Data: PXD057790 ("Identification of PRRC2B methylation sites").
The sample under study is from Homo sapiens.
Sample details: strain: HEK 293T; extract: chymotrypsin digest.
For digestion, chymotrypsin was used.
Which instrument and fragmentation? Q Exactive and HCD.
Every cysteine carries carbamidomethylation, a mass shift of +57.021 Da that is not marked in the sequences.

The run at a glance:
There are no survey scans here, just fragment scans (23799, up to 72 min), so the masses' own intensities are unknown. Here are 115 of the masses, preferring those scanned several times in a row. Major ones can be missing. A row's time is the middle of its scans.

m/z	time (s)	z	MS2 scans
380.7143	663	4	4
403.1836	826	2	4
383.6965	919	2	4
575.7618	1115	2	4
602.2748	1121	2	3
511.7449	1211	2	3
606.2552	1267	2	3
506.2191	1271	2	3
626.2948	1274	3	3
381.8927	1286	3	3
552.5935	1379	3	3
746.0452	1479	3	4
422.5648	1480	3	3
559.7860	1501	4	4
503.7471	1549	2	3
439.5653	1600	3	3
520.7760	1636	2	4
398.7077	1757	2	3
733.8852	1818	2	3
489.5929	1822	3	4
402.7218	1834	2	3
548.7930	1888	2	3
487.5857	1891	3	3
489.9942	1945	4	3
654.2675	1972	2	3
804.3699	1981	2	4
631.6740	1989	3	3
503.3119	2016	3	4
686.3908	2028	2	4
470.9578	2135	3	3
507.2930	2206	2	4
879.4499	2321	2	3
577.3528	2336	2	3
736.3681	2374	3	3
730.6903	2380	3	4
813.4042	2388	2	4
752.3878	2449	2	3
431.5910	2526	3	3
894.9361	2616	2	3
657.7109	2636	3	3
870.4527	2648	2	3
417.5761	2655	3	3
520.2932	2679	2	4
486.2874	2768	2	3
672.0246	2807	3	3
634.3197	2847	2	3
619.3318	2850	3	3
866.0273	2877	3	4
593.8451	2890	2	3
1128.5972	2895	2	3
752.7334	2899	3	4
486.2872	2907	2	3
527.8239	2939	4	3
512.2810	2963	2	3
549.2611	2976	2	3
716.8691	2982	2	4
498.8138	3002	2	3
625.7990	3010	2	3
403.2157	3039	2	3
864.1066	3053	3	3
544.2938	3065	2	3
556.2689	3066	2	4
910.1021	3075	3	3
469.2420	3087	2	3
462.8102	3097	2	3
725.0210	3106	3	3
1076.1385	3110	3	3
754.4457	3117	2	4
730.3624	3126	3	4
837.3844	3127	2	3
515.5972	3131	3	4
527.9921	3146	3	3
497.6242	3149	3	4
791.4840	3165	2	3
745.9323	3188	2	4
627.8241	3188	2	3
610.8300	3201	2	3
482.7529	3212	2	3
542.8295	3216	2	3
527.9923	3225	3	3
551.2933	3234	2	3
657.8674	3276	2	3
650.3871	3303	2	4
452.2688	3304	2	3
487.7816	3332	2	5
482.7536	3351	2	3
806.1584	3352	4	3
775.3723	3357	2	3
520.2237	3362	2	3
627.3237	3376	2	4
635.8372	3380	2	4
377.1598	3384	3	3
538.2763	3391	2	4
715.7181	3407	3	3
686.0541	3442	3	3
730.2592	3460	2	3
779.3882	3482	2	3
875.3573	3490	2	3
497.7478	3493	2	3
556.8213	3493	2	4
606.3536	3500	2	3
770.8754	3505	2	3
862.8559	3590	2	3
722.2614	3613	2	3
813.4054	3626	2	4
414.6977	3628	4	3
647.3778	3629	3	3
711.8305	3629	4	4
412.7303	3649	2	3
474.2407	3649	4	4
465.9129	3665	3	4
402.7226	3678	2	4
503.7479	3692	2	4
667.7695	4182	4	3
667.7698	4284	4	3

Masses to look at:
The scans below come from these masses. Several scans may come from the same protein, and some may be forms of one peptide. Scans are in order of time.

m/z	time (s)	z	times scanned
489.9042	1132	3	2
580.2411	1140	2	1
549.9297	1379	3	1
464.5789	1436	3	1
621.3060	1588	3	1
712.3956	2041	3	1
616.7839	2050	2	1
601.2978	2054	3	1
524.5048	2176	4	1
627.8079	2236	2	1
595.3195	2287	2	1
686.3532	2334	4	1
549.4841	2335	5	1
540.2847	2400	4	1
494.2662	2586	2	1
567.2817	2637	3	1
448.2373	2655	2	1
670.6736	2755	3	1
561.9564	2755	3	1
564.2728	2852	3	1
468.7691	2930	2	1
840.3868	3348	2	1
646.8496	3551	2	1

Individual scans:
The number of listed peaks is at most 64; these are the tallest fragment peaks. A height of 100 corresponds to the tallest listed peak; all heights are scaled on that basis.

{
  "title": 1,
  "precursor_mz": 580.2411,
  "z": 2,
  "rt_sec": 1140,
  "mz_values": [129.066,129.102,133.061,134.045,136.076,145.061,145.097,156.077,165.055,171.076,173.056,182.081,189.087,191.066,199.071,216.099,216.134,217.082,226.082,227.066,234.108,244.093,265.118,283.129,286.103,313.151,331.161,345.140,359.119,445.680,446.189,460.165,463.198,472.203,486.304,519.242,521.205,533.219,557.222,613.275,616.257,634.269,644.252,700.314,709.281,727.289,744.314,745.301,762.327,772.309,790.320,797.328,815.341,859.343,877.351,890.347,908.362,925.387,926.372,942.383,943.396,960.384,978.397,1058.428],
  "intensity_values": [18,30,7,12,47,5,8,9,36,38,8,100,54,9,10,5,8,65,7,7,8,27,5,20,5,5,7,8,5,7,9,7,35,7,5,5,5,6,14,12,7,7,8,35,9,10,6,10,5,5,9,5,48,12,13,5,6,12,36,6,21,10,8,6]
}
Peak labels: y1 at 182.081; y2 at 283.129; y5 at 613.275; y6 at 700.314; y7 at 815.341; y8 at 943.396; y8++ at 472.203; y9 at 1058.428; b2 at 217.082; b3 at 345.140; b4 at 460.165; b7 at 790.320; b8 at 877.351; b9 at 978.397; y2-H2O at 265.118; y7-H2O at 797.328; y8-H2O at 925.387; y8-NH3 at 926.372; y8-H2O++ at 463.198; y9-NH3++ at 521.205; b2-H2O at 199.071; b7-H2O at 772.309; b8-H2O at 859.343; b9-H2O at 960.384; a2 at 189.087; a7 at 762.327; int DQ-CO at 216.099; int SK at 216.134; int DQ at 244.093; int DSK-H2O at 313.151; int DSK at 331.161; int DQD at 359.119; int DSKD at 446.189; Imm-Y at 136.076
Suggested sequence: TDQDSKDSTY (99%)

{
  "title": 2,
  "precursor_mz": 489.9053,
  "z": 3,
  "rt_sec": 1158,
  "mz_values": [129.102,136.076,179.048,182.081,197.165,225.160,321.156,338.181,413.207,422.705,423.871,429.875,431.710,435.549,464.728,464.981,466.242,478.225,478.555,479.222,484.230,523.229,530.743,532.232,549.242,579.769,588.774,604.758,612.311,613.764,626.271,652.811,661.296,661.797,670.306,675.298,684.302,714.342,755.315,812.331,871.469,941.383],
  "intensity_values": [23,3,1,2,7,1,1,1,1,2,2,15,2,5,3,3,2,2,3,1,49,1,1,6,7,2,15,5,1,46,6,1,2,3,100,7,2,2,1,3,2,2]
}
Peak labels: y1 at 182.081; y2 at 338.181; y3 at 466.242; y4 at 626.271; y5 at 755.315; y6 at 812.331; y7 at 941.383; y8++ at 549.242; y9++ at 613.764; y10++ at 670.306; y2-NH3 at 321.156; y9-H2O++ at 604.758; y10-H2O++ at 661.296; y10-NH3++ at 661.797; b2-NH3 at 225.160; b7-NH3++ at 413.207; parent-NH3+++ at 484.230; Imm-Y at 136.076
Suggested sequence: KIEREGECQRY (99%)
Protein: Poly [ADP-ribose] polymerase 1 (PARP1, P09874)

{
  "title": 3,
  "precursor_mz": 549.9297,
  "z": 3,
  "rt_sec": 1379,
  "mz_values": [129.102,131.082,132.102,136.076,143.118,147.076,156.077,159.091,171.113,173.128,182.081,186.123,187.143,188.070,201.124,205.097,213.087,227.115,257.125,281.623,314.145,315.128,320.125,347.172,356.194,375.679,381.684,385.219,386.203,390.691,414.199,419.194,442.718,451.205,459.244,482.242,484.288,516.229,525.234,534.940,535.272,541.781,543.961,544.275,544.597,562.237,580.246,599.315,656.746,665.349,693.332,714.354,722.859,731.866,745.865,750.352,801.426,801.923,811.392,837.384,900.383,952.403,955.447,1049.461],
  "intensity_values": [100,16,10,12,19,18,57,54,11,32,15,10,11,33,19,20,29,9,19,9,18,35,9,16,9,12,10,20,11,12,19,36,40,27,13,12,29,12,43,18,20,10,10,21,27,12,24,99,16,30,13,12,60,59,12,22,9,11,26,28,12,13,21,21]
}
Peak labels: y1 at 156.077; y2 at 227.115; y3 at 314.145; y4 at 451.205; y5 at 580.246; y6 at 693.332; y6++ at 347.172; y7 at 750.352; y7++ at 375.679; y8 at 837.384; y8++ at 419.194; y9 at 952.403; y10 at 1049.461; y10++ at 525.234; b2 at 186.123; b5 at 385.219; b6 at 484.288; b7 at 599.315; b9 at 811.392; b11 at 955.447; y5-H2O at 562.237; y5-H2O++ at 281.623; y10-H2O++ at 516.229; int GGAA at 257.125
Suggested sequence: KGGAAVDPDSGLEHSAH (99%)
Protein: Poly [ADP-ribose] polymerase 1 (PARP1, P09874)

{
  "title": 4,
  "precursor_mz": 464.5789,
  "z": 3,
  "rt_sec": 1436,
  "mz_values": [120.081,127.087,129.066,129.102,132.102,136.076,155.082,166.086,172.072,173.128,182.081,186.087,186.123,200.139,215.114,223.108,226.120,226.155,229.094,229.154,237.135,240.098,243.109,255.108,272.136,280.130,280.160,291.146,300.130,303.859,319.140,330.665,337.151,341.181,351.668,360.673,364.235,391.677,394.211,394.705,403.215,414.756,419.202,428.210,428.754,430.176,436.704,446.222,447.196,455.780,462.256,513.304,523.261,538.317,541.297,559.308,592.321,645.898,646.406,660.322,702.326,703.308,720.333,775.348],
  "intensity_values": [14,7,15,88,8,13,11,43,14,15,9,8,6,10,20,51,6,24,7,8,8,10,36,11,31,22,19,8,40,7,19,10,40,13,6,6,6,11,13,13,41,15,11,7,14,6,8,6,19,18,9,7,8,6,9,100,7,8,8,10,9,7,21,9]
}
Peak labels: y1 at 132.102; y4 at 462.256; y5 at 559.308; y5++ at 280.160; b2++ at 129.102; b6 at 720.333; b6++ at 360.673; y5-H2O at 541.297; b6-H2O at 702.326; b6-NH3 at 703.308; b6-H2O++ at 351.668; int PKD at 341.181
Suggested sequence: KKCSESIPKDSL (90%)
Protein: Poly [ADP-ribose] polymerase 1 (PARP1, P09874)

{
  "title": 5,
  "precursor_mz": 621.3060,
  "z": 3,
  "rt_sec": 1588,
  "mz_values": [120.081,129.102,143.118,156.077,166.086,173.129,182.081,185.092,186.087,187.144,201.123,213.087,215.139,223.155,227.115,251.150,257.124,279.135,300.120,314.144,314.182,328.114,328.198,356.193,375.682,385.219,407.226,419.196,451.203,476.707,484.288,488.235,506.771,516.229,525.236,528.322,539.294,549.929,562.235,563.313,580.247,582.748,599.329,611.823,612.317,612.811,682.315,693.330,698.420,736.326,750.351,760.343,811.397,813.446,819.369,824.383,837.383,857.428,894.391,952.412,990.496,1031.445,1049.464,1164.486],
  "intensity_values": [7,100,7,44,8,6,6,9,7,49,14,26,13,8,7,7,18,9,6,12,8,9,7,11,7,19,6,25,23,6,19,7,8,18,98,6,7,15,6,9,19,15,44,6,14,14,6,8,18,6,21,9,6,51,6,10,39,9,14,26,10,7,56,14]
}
Against scan 3, this peptide measures about 214.13 Da heavier. Recurring here: scan 3's y6, y7, y7++, y8, y8++, y9, y10 and y10++. Shifted by that mass: scan 3's b6 to 698.420 (b8 here), b7 to 813.446 (b9 here).
Peak labels: y1 at 156.077; y2 at 227.115; y3 at 314.144; y4 at 451.203; y5 at 580.247; y6 at 693.330; y7 at 750.351; y7++ at 375.682; y8 at 837.383; y8++ at 419.196; y9 at 952.412; y9++ at 476.707; y10 at 1049.464; y10++ at 525.236; y11 at 1164.486; y11++ at 582.748; y16++ at 760.343; y17++ at 824.383; y17+++ at 549.929; b2 at 215.139; b8 at 698.420; b9 at 813.446; b9++ at 407.226; y5-H2O at 562.235; y8-H2O at 819.369; y10-H2O at 1031.445; y10-H2O++ at 516.229; a2 at 187.144; int DP-CO at 185.092; int GGA at 186.087; int DP at 213.087; int GGAA at 257.124; int PDS at 300.120; int KGGA at 314.182; int DPD at 328.114
Suggested sequence: TLKGGAAVDPDSGLEHSAH (99%)
Protein: Poly [ADP-ribose] polymerase 1 (PARP1, P09874)

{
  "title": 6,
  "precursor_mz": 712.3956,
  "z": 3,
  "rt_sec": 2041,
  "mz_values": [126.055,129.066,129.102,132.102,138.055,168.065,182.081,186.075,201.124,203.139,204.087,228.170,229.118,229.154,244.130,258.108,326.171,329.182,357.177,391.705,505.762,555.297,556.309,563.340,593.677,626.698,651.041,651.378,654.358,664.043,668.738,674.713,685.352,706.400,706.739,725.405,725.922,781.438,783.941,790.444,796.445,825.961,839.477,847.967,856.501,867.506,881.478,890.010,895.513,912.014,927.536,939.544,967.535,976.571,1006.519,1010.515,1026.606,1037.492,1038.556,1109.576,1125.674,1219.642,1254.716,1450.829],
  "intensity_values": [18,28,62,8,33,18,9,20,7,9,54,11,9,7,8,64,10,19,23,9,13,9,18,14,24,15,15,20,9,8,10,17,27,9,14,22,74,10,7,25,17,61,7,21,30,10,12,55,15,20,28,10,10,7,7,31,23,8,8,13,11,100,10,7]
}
Peak labels: y1 at 132.102; y2 at 203.139; y9 at 856.501; y10 at 927.536; y11 at 1026.606; y12 at 1125.674; y12++ at 563.340; y13 at 1254.716; y15 at 1450.829; y15++ at 725.922; y16++ at 790.444; y17++ at 825.961; y18++ at 890.010; y19++ at 939.544; y19+++ at 626.698; b2 at 129.066; b3 at 258.108; b4 at 357.177; b6 at 556.309; b7 at 685.352; b8++ at 391.705; b9 at 881.478; b10 at 1010.515; b10++ at 505.762; b11 at 1109.576; b11++ at 555.297; y9-NH3 at 839.477; y16-H2O++ at 781.438; a4 at 329.182; parent-H2O+++ at 706.400; int EV-CO at 201.124; int VK at 228.170; int EV at 229.118; int EPV at 326.171; parent-H2O+++ iso1 at 706.739
Suggested sequence: GAEVKAEPVEVVAPRGKSGAAL (99%)
Protein: Poly [ADP-ribose] polymerase 1 (PARP1, P09874)

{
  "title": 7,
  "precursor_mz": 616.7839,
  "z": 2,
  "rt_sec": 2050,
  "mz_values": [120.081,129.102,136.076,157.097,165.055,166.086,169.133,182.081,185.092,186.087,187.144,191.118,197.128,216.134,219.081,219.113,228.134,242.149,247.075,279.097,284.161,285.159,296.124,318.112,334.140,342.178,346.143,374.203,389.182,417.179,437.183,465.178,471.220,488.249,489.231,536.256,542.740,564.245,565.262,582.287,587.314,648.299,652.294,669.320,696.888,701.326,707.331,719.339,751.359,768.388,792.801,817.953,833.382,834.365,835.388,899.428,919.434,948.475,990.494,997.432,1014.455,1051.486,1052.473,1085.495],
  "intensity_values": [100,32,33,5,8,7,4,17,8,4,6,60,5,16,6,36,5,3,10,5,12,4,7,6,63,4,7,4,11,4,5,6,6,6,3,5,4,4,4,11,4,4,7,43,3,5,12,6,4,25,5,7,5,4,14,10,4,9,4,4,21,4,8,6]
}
Peak labels: y1 at 182.081; y2 at 296.124; y5 at 582.287; y6 at 669.320; y7 at 768.388; y8 at 899.428; y9 at 1014.455; y10 at 1085.495; b2 at 219.113; b3 at 334.140; b4 at 465.178; b5 at 564.245; b10 at 1051.486; y2-NH3 at 279.097; y5-NH3 at 565.262; y6-NH3 at 652.294; y7-NH3 at 751.359; y9-NH3 at 997.432; b9-H2O at 919.434; a2 at 191.118; a4 at 437.183; a5 at 536.256; int AN at 186.087; int SK at 216.134; int DM-CO at 219.081; int DM at 247.075; int ADM at 318.112; int DMV at 346.143; int SKSA at 374.203; int ADMV at 417.179; Imm-F at 120.081; Imm-Y at 136.076
Suggested sequence: FADMVSKSANY (99%)
Protein: Poly [ADP-ribose] polymerase 1 (PARP1, P09874)

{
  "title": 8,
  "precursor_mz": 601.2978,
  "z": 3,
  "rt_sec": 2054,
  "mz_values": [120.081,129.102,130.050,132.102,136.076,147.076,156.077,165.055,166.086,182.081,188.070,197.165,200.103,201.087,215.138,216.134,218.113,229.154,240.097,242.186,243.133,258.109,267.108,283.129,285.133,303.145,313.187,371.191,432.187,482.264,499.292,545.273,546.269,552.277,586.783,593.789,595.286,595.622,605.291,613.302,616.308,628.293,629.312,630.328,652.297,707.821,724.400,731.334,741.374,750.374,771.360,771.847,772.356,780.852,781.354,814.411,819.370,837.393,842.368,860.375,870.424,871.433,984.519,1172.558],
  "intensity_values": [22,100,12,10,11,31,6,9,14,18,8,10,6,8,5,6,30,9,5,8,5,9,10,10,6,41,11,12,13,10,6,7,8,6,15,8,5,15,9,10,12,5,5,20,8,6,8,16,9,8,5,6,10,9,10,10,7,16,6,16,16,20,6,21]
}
Peak labels: y1 at 166.086; y2 at 303.145; y3 at 432.187; y4 at 545.273; y5 at 616.308; y6 at 731.334; y7 at 860.375; y10 at 1172.558; y10++ at 586.783; y11++ at 652.297; y13++ at 780.852; y14++ at 837.393; b2 at 242.186; b4 at 499.292; b5 at 630.328; b7 at 814.411; b10++ at 593.789; b11++ at 629.312; b13++ at 750.374; y2-H2O at 285.133; y7-H2O at 842.368; y12-NH3++ at 707.821; y13-H2O++ at 771.847; b4-NH3 at 482.264; b5-NH3 at 613.302; b13-H2O++ at 741.374; parent-NH3+++ at 595.622; int LE-CO at 215.138; int SK at 216.134; int EQ-H2O at 240.097; int LE at 243.133; int EQ at 258.109; int EH at 267.108; int PSK at 313.187; int LEQ at 371.191; int PSKEDA at 628.293; Imm-F at 120.081; y13-H2O++ iso1 at 772.356; y13++ iso1 at 781.354
Suggested sequence: KLEQMPSKEDAIEHF (99%)
Protein: Poly [ADP-ribose] polymerase 1 (PARP1, P09874)

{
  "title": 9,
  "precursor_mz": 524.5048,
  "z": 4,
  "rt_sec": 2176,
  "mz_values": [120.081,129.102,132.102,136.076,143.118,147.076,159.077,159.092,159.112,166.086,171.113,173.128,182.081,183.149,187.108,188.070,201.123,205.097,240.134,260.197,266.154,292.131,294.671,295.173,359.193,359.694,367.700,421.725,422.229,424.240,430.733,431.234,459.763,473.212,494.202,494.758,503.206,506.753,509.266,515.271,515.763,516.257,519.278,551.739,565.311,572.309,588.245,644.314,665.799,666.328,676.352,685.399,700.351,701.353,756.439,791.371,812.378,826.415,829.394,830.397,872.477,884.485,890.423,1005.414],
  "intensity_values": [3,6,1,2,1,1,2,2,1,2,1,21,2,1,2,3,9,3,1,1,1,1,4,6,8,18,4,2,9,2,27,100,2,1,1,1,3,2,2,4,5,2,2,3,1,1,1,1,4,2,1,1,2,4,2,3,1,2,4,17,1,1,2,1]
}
Peak labels: y1 at 132.102; y2 at 260.197; b5 at 473.212; b6 at 588.245; b10 at 1005.414; b10++ at 503.206; b11++ at 551.739; b13++ at 665.799; b10-H2O++ at 494.202; Imm-Y at 136.076
Suggested sequence: RGGSDDSSKDPIDVNYEKL (90%)
Protein: Poly [ADP-ribose] polymerase 1 (PARP1, P09874)

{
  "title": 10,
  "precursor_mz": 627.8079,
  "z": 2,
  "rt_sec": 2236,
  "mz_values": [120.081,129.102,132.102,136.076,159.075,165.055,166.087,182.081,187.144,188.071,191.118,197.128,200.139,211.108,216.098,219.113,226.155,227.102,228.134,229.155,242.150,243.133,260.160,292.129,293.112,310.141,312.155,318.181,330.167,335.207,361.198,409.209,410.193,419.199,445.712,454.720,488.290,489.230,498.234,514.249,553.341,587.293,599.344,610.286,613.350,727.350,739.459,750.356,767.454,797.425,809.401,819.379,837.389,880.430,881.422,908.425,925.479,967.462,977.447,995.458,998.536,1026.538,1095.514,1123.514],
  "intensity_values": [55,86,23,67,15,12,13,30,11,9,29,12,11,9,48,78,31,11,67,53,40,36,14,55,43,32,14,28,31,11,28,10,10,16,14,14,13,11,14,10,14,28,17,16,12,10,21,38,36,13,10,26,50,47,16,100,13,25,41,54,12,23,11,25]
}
Peak labels: y1 at 132.102; y2 at 260.160; b3 at 361.198; b5 at 587.293; b6 at 750.356; b7 at 837.389; b7++ at 419.199; b8 at 908.425; b8++ at 454.720; b9 at 995.458; b9++ at 498.234; b10 at 1123.514; y2-H2O at 242.150; y2-NH3 at 243.133; y3-NH3 at 330.167; b7-H2O at 819.379; b7-H2O++ at 410.193; b8-H2O++ at 445.712; b9-H2O at 977.447; b9-H2O++ at 489.230; a8 at 880.430; a9 at 967.462; Imm-F at 120.081; Imm-Y at 136.076
Suggested sequence: GFRPEYSASQL (99%)
Protein: Poly [ADP-ribose] polymerase 1 (PARP1, P09874)

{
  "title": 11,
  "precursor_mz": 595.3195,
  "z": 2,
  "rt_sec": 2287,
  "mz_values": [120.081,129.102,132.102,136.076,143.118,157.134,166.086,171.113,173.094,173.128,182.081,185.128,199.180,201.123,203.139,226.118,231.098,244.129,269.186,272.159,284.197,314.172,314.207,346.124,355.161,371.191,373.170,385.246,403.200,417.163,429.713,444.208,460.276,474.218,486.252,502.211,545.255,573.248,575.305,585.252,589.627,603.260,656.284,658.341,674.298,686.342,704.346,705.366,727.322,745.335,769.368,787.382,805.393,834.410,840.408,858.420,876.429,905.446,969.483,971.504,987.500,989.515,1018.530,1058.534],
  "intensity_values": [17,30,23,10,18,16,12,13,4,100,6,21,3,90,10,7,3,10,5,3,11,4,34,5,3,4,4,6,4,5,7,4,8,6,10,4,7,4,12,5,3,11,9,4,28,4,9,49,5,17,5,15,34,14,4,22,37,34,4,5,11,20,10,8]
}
Peak labels: y1 at 132.102; y2 at 203.139; y4 at 460.276; y5 at 575.305; y6 at 704.346; y7 at 805.393; y7++ at 403.200; y8 at 876.429; y9 at 989.515; b2 at 201.123; b3 at 314.207; b4 at 385.246; b9 at 987.500; b10 at 1058.534; y2-H2O at 185.128; y3-H2O at 314.172; y6-H2O at 686.342; y7-H2O at 787.382; y8-H2O at 858.420; y8-H2O++ at 429.713; y9-H2O at 971.504; y9-H2O++ at 486.252; b9-H2O at 969.483; a2 at 173.128; int TE at 231.098; int DK at 244.129; int TED at 346.124; int EDK-H2O at 355.161; int EDK at 373.170; int ATED at 417.163; int DKEA at 444.208; int TEDK at 474.218; int EDKE at 502.211
Suggested sequence: SLLATEDKEAL (99%)
Protein: Poly [ADP-ribose] polymerase 1 (PARP1, P09874)

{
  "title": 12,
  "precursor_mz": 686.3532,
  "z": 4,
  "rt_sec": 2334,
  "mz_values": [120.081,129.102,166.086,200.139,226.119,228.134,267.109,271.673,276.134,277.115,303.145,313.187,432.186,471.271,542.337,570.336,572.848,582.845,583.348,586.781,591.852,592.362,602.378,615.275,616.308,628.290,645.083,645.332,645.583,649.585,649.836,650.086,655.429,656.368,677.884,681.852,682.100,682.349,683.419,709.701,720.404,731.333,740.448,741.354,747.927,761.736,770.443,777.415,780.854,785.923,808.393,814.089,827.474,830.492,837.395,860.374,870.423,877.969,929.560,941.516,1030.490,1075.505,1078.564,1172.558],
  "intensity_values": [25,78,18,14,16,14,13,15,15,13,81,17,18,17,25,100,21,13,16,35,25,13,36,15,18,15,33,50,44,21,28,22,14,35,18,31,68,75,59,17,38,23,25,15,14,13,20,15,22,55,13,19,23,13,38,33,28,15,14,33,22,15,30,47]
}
Against scan 8, the neutral mass is about 940.51 Da heavier. Shared peaks include scan 8's y3, y5, y6, y7, y10, y10++, y13++ and y14++.
Peak labels: y1 at 166.086; y2 at 303.145; y3 at 432.186; y5 at 616.308; y6 at 731.333; y7 at 860.374; y9 at 1075.505; y10 at 1172.558; y10++ at 586.781; y13++ at 780.854; y14++ at 837.395; y18++ at 1030.490; b5 at 471.271; b6 at 570.336; b7 at 683.419; b8 at 740.448; b9 at 827.474; b10 at 941.516; b12++ at 591.852; b13++ at 656.368; b14++ at 720.404; b15++ at 785.923; b17++ at 877.969; b20+++ at 709.701; b23+++ at 814.089; b12-H2O++ at 582.845; b15-NH3++ at 777.415; a6 at 542.337; a7 at 655.429; parent-H2O++++ at 681.852; parent-NH3++++ at 682.100; int EH at 267.109; int PSK at 313.187; int PSKEDA at 628.290; Imm-F at 120.081; b12-H2O++ iso1 at 583.348; parent-NH3++++ iso1 at 682.349
Suggested sequence: GRVGTVIGSNKLEQMPSKEDAIEHF (99%)
Protein: Poly [ADP-ribose] polymerase 1 (PARP1, P09874)

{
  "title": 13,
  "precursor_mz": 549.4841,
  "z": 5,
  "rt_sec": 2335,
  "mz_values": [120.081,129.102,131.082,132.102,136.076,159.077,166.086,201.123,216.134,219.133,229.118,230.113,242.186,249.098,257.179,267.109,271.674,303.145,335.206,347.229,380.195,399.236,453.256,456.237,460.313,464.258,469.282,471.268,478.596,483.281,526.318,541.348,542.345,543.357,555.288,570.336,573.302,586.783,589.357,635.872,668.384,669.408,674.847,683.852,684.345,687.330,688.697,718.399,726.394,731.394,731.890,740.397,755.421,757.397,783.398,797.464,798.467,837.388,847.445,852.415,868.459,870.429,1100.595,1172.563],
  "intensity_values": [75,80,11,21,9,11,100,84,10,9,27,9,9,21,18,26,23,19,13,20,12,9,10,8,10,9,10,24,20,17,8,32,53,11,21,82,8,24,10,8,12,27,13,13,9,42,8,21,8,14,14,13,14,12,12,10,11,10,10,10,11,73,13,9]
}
Peak labels: y1 at 166.086; y2 at 303.145; y10 at 1172.563; y10++ at 586.783; y14++ at 837.388; y18+++ at 687.330; b5 at 471.268; b6 at 570.336; b5-H2O at 453.256; a6 at 542.345; int IEH at 380.195; Imm-F at 120.081
Suggested sequence: GRVGTVIGSNKLEQMPSKEDAIEHF isolated at M+1 (90%)
Protein: Poly [ADP-ribose] polymerase 1 (PARP1, P09874)

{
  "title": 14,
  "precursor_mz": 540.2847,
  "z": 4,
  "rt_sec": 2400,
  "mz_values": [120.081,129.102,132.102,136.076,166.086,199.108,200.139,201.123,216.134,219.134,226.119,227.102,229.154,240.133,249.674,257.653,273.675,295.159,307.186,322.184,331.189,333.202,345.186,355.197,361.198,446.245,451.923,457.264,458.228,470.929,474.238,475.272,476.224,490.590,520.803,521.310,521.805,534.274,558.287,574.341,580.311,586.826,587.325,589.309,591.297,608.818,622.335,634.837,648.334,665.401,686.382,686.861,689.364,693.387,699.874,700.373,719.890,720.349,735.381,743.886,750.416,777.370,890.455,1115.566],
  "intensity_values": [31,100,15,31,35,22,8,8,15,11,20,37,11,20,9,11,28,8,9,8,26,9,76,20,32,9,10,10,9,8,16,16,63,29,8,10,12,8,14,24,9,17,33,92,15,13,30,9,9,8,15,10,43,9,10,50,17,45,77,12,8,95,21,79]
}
Peak labels: y2 at 361.198; y3 at 476.224; y4 at 589.309; y4++ at 295.159; y5 at 720.349; y6 at 777.370; y7 at 890.455; y9 at 1115.566; y9++ at 558.287; y10++ at 622.335; y11++ at 686.861; y12++ at 735.381; y12+++ at 490.590; y16+++ at 648.334; b2 at 216.134; b4 at 475.272; b5 at 574.341; b6 at 689.364; b6++ at 345.186; b11++ at 634.837; b13++ at 719.890; b2-NH3 at 199.108; int PQ at 226.119; int PE at 227.102; int PEK at 355.197; int KMVD at 474.238; int PEKPQ at 580.311
Suggested sequence: SKKMVDPEKPQLGMIDRW (99%)
Protein: Poly [ADP-ribose] polymerase 1 (PARP1, P09874)

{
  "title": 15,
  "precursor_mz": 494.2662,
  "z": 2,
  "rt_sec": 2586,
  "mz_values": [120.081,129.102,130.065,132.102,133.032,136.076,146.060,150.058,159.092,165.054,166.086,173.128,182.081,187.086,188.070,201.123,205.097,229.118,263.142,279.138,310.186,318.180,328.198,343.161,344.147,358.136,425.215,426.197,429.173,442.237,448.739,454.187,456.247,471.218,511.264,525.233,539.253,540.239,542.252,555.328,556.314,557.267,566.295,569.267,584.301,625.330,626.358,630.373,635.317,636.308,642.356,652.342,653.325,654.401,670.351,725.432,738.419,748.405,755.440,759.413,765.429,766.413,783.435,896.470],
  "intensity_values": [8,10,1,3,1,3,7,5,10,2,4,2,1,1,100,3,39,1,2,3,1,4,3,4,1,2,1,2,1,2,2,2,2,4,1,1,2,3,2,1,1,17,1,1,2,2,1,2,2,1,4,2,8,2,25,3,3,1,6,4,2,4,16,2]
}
Peak labels: y1 at 205.097; y2 at 318.180; b3 at 328.198; b4 at 442.237; b5 at 557.267; b5++ at 279.138; b6 at 670.351; b7 at 783.435; y1-H2O at 187.086; b3-H2O at 310.186; b4-NH3 at 425.215; b5-H2O at 539.253; b5-NH3 at 540.239; b6-H2O at 652.342; b6-NH3 at 653.325; b7-H2O at 765.429; b7-NH3 at 766.413; a6 at 642.356; a7 at 755.440; int NDL at 343.161; int QND at 358.136; int AQND at 429.173; int NDLI at 456.247; int QNDL at 471.218; Imm-W at 159.092
Suggested sequence: KAQNDLIW (99%)
Protein: Poly [ADP-ribose] polymerase 1 (PARP1, P09874)

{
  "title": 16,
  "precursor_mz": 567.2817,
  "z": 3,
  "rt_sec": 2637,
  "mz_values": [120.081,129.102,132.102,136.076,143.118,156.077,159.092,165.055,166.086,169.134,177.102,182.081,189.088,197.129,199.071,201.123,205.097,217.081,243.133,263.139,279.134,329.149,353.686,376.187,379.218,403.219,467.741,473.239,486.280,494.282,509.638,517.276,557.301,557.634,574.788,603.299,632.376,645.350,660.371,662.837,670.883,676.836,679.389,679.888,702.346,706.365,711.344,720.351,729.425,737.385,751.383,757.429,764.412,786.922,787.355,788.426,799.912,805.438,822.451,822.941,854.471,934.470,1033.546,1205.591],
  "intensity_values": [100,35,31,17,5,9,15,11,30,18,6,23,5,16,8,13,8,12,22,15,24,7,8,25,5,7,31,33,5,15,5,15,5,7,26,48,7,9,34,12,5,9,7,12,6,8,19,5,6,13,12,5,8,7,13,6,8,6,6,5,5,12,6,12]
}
Peak labels: y1 at 132.102; b2 at 201.123; b4 at 494.282; b6 at 706.365; b6++ at 353.686; b7 at 805.438; b7++ at 403.219; b8 at 934.470; b8++ at 467.741; b9 at 1033.546; b9++ at 517.276; b10++ at 574.788; b11 at 1205.591; b11++ at 603.299; b12++ at 676.836; b13++ at 720.351; y2-H2O at 243.133; b13-H2O++ at 711.344; int GF-CO at 177.102; int SE-CO at 189.088; int SE-H2O at 199.071; int GF at 205.097; int SE at 217.081; Imm-F at 120.081
Suggested sequence: SIRHPDVEVDGFSEL (99%)
Protein: Poly [ADP-ribose] polymerase 1 (PARP1, P09874)

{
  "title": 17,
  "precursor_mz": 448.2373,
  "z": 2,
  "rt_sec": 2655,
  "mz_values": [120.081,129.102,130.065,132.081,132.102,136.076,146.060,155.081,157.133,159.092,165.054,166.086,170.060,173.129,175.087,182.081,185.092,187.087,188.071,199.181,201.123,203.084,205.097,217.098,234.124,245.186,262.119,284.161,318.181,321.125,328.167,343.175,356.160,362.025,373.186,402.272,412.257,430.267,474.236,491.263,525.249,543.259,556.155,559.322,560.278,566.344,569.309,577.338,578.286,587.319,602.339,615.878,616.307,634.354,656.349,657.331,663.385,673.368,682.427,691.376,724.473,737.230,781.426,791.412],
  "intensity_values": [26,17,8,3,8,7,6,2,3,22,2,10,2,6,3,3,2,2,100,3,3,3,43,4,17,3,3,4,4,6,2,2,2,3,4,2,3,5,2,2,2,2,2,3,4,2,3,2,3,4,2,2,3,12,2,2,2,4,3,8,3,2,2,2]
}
Peak labels: y1 at 205.097; y2 at 318.181; y5 at 634.354; y6 at 781.426; b2 at 262.119; b4 at 491.263; b5 at 578.286; b6 at 691.376; y1-H2O at 187.087; b3-NH3 at 373.186; b4-NH3 at 474.236; b5-H2O at 560.278; b6-H2O at 673.368; a2 at 234.124; a6 at 663.385; int KTSL at 430.267; Imm-F at 120.081; Imm-W at 159.092
Suggested sequence: NFKTSLW (90%)
Protein: Poly [ADP-ribose] polymerase 1 (PARP1, P09874)

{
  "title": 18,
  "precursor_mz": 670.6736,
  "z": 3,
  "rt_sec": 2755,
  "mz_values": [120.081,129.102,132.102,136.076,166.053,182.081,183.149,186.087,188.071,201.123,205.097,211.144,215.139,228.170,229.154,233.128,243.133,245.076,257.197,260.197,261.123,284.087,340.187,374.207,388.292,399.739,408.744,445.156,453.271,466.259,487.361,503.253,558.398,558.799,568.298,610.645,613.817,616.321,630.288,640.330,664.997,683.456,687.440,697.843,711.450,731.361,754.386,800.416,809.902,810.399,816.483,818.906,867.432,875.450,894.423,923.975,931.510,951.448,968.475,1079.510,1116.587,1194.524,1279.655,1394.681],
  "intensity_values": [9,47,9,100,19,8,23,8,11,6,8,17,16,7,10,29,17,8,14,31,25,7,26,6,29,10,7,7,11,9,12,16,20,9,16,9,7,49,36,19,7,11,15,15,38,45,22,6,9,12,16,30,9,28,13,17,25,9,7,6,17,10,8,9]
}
Peak labels: y1 at 132.102; y2 at 260.197; y3 at 388.292; y4 at 487.361; y5 at 558.398; y6 at 687.440; y7 at 816.483; y7++ at 408.744; y8 at 931.510; y8++ at 466.259; y10 at 1116.587; y10++ at 558.799; y11 at 1279.655; y11++ at 640.330; y12 at 1394.681; y12++ at 697.843; y13++ at 754.386; y14++ at 818.906; y15++ at 875.450; y16++ at 923.975; y16+++ at 616.321; b2 at 261.123; b3 at 374.207; b4 at 503.253; b6 at 731.361; b7 at 894.423; b8 at 951.448; b9 at 1079.510; b10 at 1194.524; y7-H2O++ at 399.739; y14-H2O++ at 809.902; y14-NH3++ at 810.399; a2 at 233.128; parent-NH3+++ at 664.997; int PL-CO at 183.149; int GQ at 186.087; int PL at 211.144; int LE-CO at 215.139; int VK at 228.170; int LE at 243.133; int DE at 245.076; int KK at 257.197; int PLE at 340.187; int DEEA at 445.156; int PLEI at 453.271; int PLEID at 568.298; Imm-Y at 136.076
Suggested sequence: YPLEIDYGQDEEAVKKL (99%)
Protein: Poly [ADP-ribose] polymerase 1 (PARP1, P09874)

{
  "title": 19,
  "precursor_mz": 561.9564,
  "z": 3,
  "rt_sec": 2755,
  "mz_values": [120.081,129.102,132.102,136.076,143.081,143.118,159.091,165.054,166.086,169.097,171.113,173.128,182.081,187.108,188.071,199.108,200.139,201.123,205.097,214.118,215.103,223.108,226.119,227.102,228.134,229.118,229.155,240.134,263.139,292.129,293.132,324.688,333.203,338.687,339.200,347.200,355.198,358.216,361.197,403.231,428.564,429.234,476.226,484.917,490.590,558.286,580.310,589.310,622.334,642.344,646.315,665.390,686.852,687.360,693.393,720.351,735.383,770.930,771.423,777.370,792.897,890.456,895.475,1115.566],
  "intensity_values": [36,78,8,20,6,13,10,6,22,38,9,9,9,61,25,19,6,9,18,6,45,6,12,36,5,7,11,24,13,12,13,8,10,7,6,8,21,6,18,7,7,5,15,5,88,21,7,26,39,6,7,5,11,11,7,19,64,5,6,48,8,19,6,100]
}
Against scan 14, the neutral mass is about 474.26 Da lighter. Recurring here: that scan's y6, y7, y9, y9++, y10++, y11++, y12++ and y12+++. Shifted by that mass: that scan's b6 to 215.103 (b2 here).
Peak labels: y1 at 205.097; y2 at 361.197; y3 at 476.226; y4 at 589.310; y5 at 720.351; y6 at 777.370; y7 at 890.456; y9 at 1115.566; y9++ at 558.286; y10++ at 622.334; y11++ at 686.852; y12++ at 735.383; y12+++ at 490.590; y13++ at 792.897; b2 at 215.103; a2 at 187.108; int LG-CO at 143.118; int LG at 171.113; int PE-CO at 199.108; int ID-CO at 201.123; int PQ at 226.119; int PE at 227.102; int ID at 229.118; int PQL at 339.200; int PEK at 355.198; int PEKPQ at 580.310; int PEKPQL at 693.393; Imm-W at 159.091
Suggested sequence: VDPEKPQLGMIDRW (99%)
Protein: Poly [ADP-ribose] polymerase 1 (PARP1, P09874)

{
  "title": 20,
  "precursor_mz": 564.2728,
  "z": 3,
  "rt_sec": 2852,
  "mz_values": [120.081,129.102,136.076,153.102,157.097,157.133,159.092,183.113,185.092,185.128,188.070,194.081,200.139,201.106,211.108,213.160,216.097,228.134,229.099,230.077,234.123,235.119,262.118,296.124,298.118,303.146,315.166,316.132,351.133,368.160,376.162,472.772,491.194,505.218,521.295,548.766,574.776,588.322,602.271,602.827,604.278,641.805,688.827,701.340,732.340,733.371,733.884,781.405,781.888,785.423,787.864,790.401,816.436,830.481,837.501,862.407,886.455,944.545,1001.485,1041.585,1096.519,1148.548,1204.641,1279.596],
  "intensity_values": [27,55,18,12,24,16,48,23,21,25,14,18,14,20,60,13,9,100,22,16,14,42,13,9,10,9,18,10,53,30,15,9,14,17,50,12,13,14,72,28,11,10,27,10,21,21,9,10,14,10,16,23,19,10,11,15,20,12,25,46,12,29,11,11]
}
Peak labels: y2 at 368.160; y3 at 505.218; y4 at 602.271; y5 at 701.340; y7 at 886.455; y8 at 1001.485; y9 at 1148.548; y9++ at 574.776; y10 at 1279.596; y11++ at 688.827; y12++ at 732.340; b2 at 228.134; b3 at 315.166; y13-NH3++ at 787.864; b2-NH3 at 211.108; a2 at 200.139; int SP-CO at 157.097; int SP at 185.092; int PM-CO at 201.106; int QS at 216.097; int PM at 229.099; int PH at 235.119; int SPM at 316.132; int PMFD at 491.194; Imm-F at 120.081; Imm-Y at 136.076; Imm-W at 159.092
Suggested sequence: VQSPMFDGKVPHWY (99%)
Protein: Poly [ADP-ribose] polymerase 1 (PARP1, P09874)

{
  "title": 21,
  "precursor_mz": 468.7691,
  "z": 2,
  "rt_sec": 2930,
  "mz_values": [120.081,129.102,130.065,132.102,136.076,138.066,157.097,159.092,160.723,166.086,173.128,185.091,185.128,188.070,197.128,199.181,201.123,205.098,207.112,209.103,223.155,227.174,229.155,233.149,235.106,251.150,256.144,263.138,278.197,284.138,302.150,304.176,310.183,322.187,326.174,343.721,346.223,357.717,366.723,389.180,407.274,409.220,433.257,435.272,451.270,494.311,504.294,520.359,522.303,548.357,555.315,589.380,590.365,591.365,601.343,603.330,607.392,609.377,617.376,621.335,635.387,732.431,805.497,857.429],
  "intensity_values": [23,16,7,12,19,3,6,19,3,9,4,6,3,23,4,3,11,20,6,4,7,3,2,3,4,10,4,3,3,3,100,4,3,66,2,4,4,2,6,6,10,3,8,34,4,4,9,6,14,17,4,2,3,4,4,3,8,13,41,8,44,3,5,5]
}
Peak labels: y1 at 205.098; y2 at 302.150; y3 at 389.180; b2 at 185.128; b3 at 322.187; b4 at 435.272; b5 at 548.357; b6 at 635.387; b7++ at 366.723; y2-H2O at 284.138; b3-H2O at 304.176; b6-H2O at 617.376; b7-H2O++ at 357.717; a4 at 407.274; a5 at 520.359; a6 at 607.392; int SP-CO at 157.097; int LS-CO at 173.128; int SP at 185.091; int IL-CO at 199.181; int LS at 201.123; int AH at 209.103; int HI-CO at 223.155; int IL at 227.174; int HI at 251.150; Imm-W at 159.092
Suggested sequence: LAHILSPW (99%)
Protein: Poly [ADP-ribose] polymerase 1 (PARP1, P09874)

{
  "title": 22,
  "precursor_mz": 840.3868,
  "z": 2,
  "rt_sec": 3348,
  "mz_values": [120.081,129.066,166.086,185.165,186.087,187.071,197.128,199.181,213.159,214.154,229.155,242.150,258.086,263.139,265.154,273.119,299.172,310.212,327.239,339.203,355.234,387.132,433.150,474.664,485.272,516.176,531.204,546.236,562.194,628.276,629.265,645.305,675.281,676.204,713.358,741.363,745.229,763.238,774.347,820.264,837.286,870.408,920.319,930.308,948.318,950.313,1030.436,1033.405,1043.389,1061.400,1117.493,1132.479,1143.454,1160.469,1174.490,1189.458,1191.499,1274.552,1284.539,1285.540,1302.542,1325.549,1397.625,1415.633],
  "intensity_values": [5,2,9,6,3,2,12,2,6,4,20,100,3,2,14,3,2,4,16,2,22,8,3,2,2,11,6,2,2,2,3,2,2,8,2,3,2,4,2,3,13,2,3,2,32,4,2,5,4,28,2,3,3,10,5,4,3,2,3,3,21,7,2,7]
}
Peak labels: y1 at 166.086; y2 at 265.154; y11 at 1325.549; b2 at 129.066; b3 at 242.150; b4 at 355.234; b7 at 741.363; b8 at 870.408; b9 at 1030.436; b11 at 1174.490; b12 at 1302.542; b13 at 1415.633; b12-H2O at 1284.539; b13-H2O at 1397.625; a3 at 214.154; a4 at 327.239; a12 at 1274.552; int LV-CO at 185.165; int GQ at 186.087; int LV at 213.159; int SGQ at 273.119; int GQL at 299.172; int PCE at 387.132; int CSGQ at 433.150; int PCEE at 516.176; int PCEEC at 676.204; int PCEECS at 763.238; Imm-F at 120.081; b12-H2O iso1 at 1285.540
Suggested sequence: GALLPCEECSGQLVF (90%)
Protein: Poly [ADP-ribose] polymerase 1 (PARP1, P09874)

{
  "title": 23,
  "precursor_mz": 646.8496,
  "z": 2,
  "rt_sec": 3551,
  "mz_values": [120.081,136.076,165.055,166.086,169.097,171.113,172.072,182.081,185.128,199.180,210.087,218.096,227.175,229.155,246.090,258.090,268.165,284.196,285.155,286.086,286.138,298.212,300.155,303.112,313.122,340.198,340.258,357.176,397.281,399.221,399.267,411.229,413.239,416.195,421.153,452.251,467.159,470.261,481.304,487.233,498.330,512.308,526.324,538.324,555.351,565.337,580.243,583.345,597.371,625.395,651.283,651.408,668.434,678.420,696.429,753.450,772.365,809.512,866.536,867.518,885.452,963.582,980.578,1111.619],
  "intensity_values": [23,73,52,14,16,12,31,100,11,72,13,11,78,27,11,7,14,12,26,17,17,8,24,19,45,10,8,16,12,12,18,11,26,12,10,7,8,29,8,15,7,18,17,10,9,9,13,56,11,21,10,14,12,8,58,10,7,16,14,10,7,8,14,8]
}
Peak labels: y1 at 182.081; y2 at 313.122; b2 at 227.175; b3 at 340.258; b4 at 397.281; b5 at 526.324; b6 at 625.395; b7 at 696.429; b8 at 809.512; b9 at 866.536; b10 at 980.578; b11 at 1111.619; y4-NH3 at 467.159; y5-NH3 at 580.243; y6-NH3 at 651.283; b7-H2O at 678.420; a2 at 199.180; a5 at 498.330; a7 at 668.434; int LG at 171.113; int GN at 172.072; int AL at 185.128; int NM-CO at 218.096; int NM at 246.090; int LLG at 284.196; int LGN at 285.155; int GEV at 286.138; int LGE at 300.155; int GNM at 303.112; int GEVA at 357.176; int LGEV at 399.221; int LLGE at 413.239; int LGNM at 416.195; Imm-Y at 136.076
Suggested sequence: ILLGEVALGNMY (99%)
Protein: Poly [ADP-ribose] polymerase 1 (PARP1, P09874)

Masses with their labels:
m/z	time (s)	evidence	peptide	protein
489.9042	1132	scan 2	KIEREGECQRY	PARP1
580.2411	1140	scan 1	TDQDSKDSTY	-
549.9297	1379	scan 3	KGGAAVDPDSGLEHSAH	PARP1
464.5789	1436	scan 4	KKCSESIPKDSL	PARP1
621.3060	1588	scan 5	TLKGGAAVDPDSGLEHSAH	PARP1
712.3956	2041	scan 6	GAEVKAEPVEVVAPRGKSGAAL	PARP1
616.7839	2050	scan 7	FADMVSKSANY	PARP1
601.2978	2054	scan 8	KLEQMPSKEDAIEHF	PARP1
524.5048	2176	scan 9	RGGSDDSSKDPIDVNYEKL	PARP1
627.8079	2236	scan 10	GFRPEYSASQL	PARP1
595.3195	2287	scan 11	SLLATEDKEAL	PARP1
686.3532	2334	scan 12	GRVGTVIGSNKLEQMPSKEDAIEHF	PARP1
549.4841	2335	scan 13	GRVGTVIGSNKLEQMPSKEDAIEHF isolated at M+1	PARP1
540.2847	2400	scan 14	SKKMVDPEKPQLGMIDRW	PARP1
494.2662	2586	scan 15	KAQNDLIW	PARP1
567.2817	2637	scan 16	SIRHPDVEVDGFSEL	PARP1
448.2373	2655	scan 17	NFKTSLW	PARP1
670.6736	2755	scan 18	YPLEIDYGQDEEAVKKL	PARP1
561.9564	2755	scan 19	VDPEKPQLGMIDRW	PARP1
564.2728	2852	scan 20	VQSPMFDGKVPHWY	PARP1
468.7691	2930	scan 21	LAHILSPW	PARP1
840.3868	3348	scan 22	GALLPCEECSGQLVF	PARP1
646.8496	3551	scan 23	ILLGEVALGNMY	PARP1

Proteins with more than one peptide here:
- Scans 2, 3, 4, 5, 6, 7, 8, 9, 10, 11, 12, 13, 14, 15, 16, 17, 18, 19, 20, 21, 22 and 23: 21 peptides of Poly [ADP-ribose] polymerase 1 (PARP1, P09874). These scans cover residues 22-33, 39-52, 63-77, 140-157, 171-181, 185-195, 239-246, 290-304, 474-503, 526-544, 590-614, 639-655, 779-797, 838-848, 897-907, 919-930 and 1008-1014 of its 1014 residues.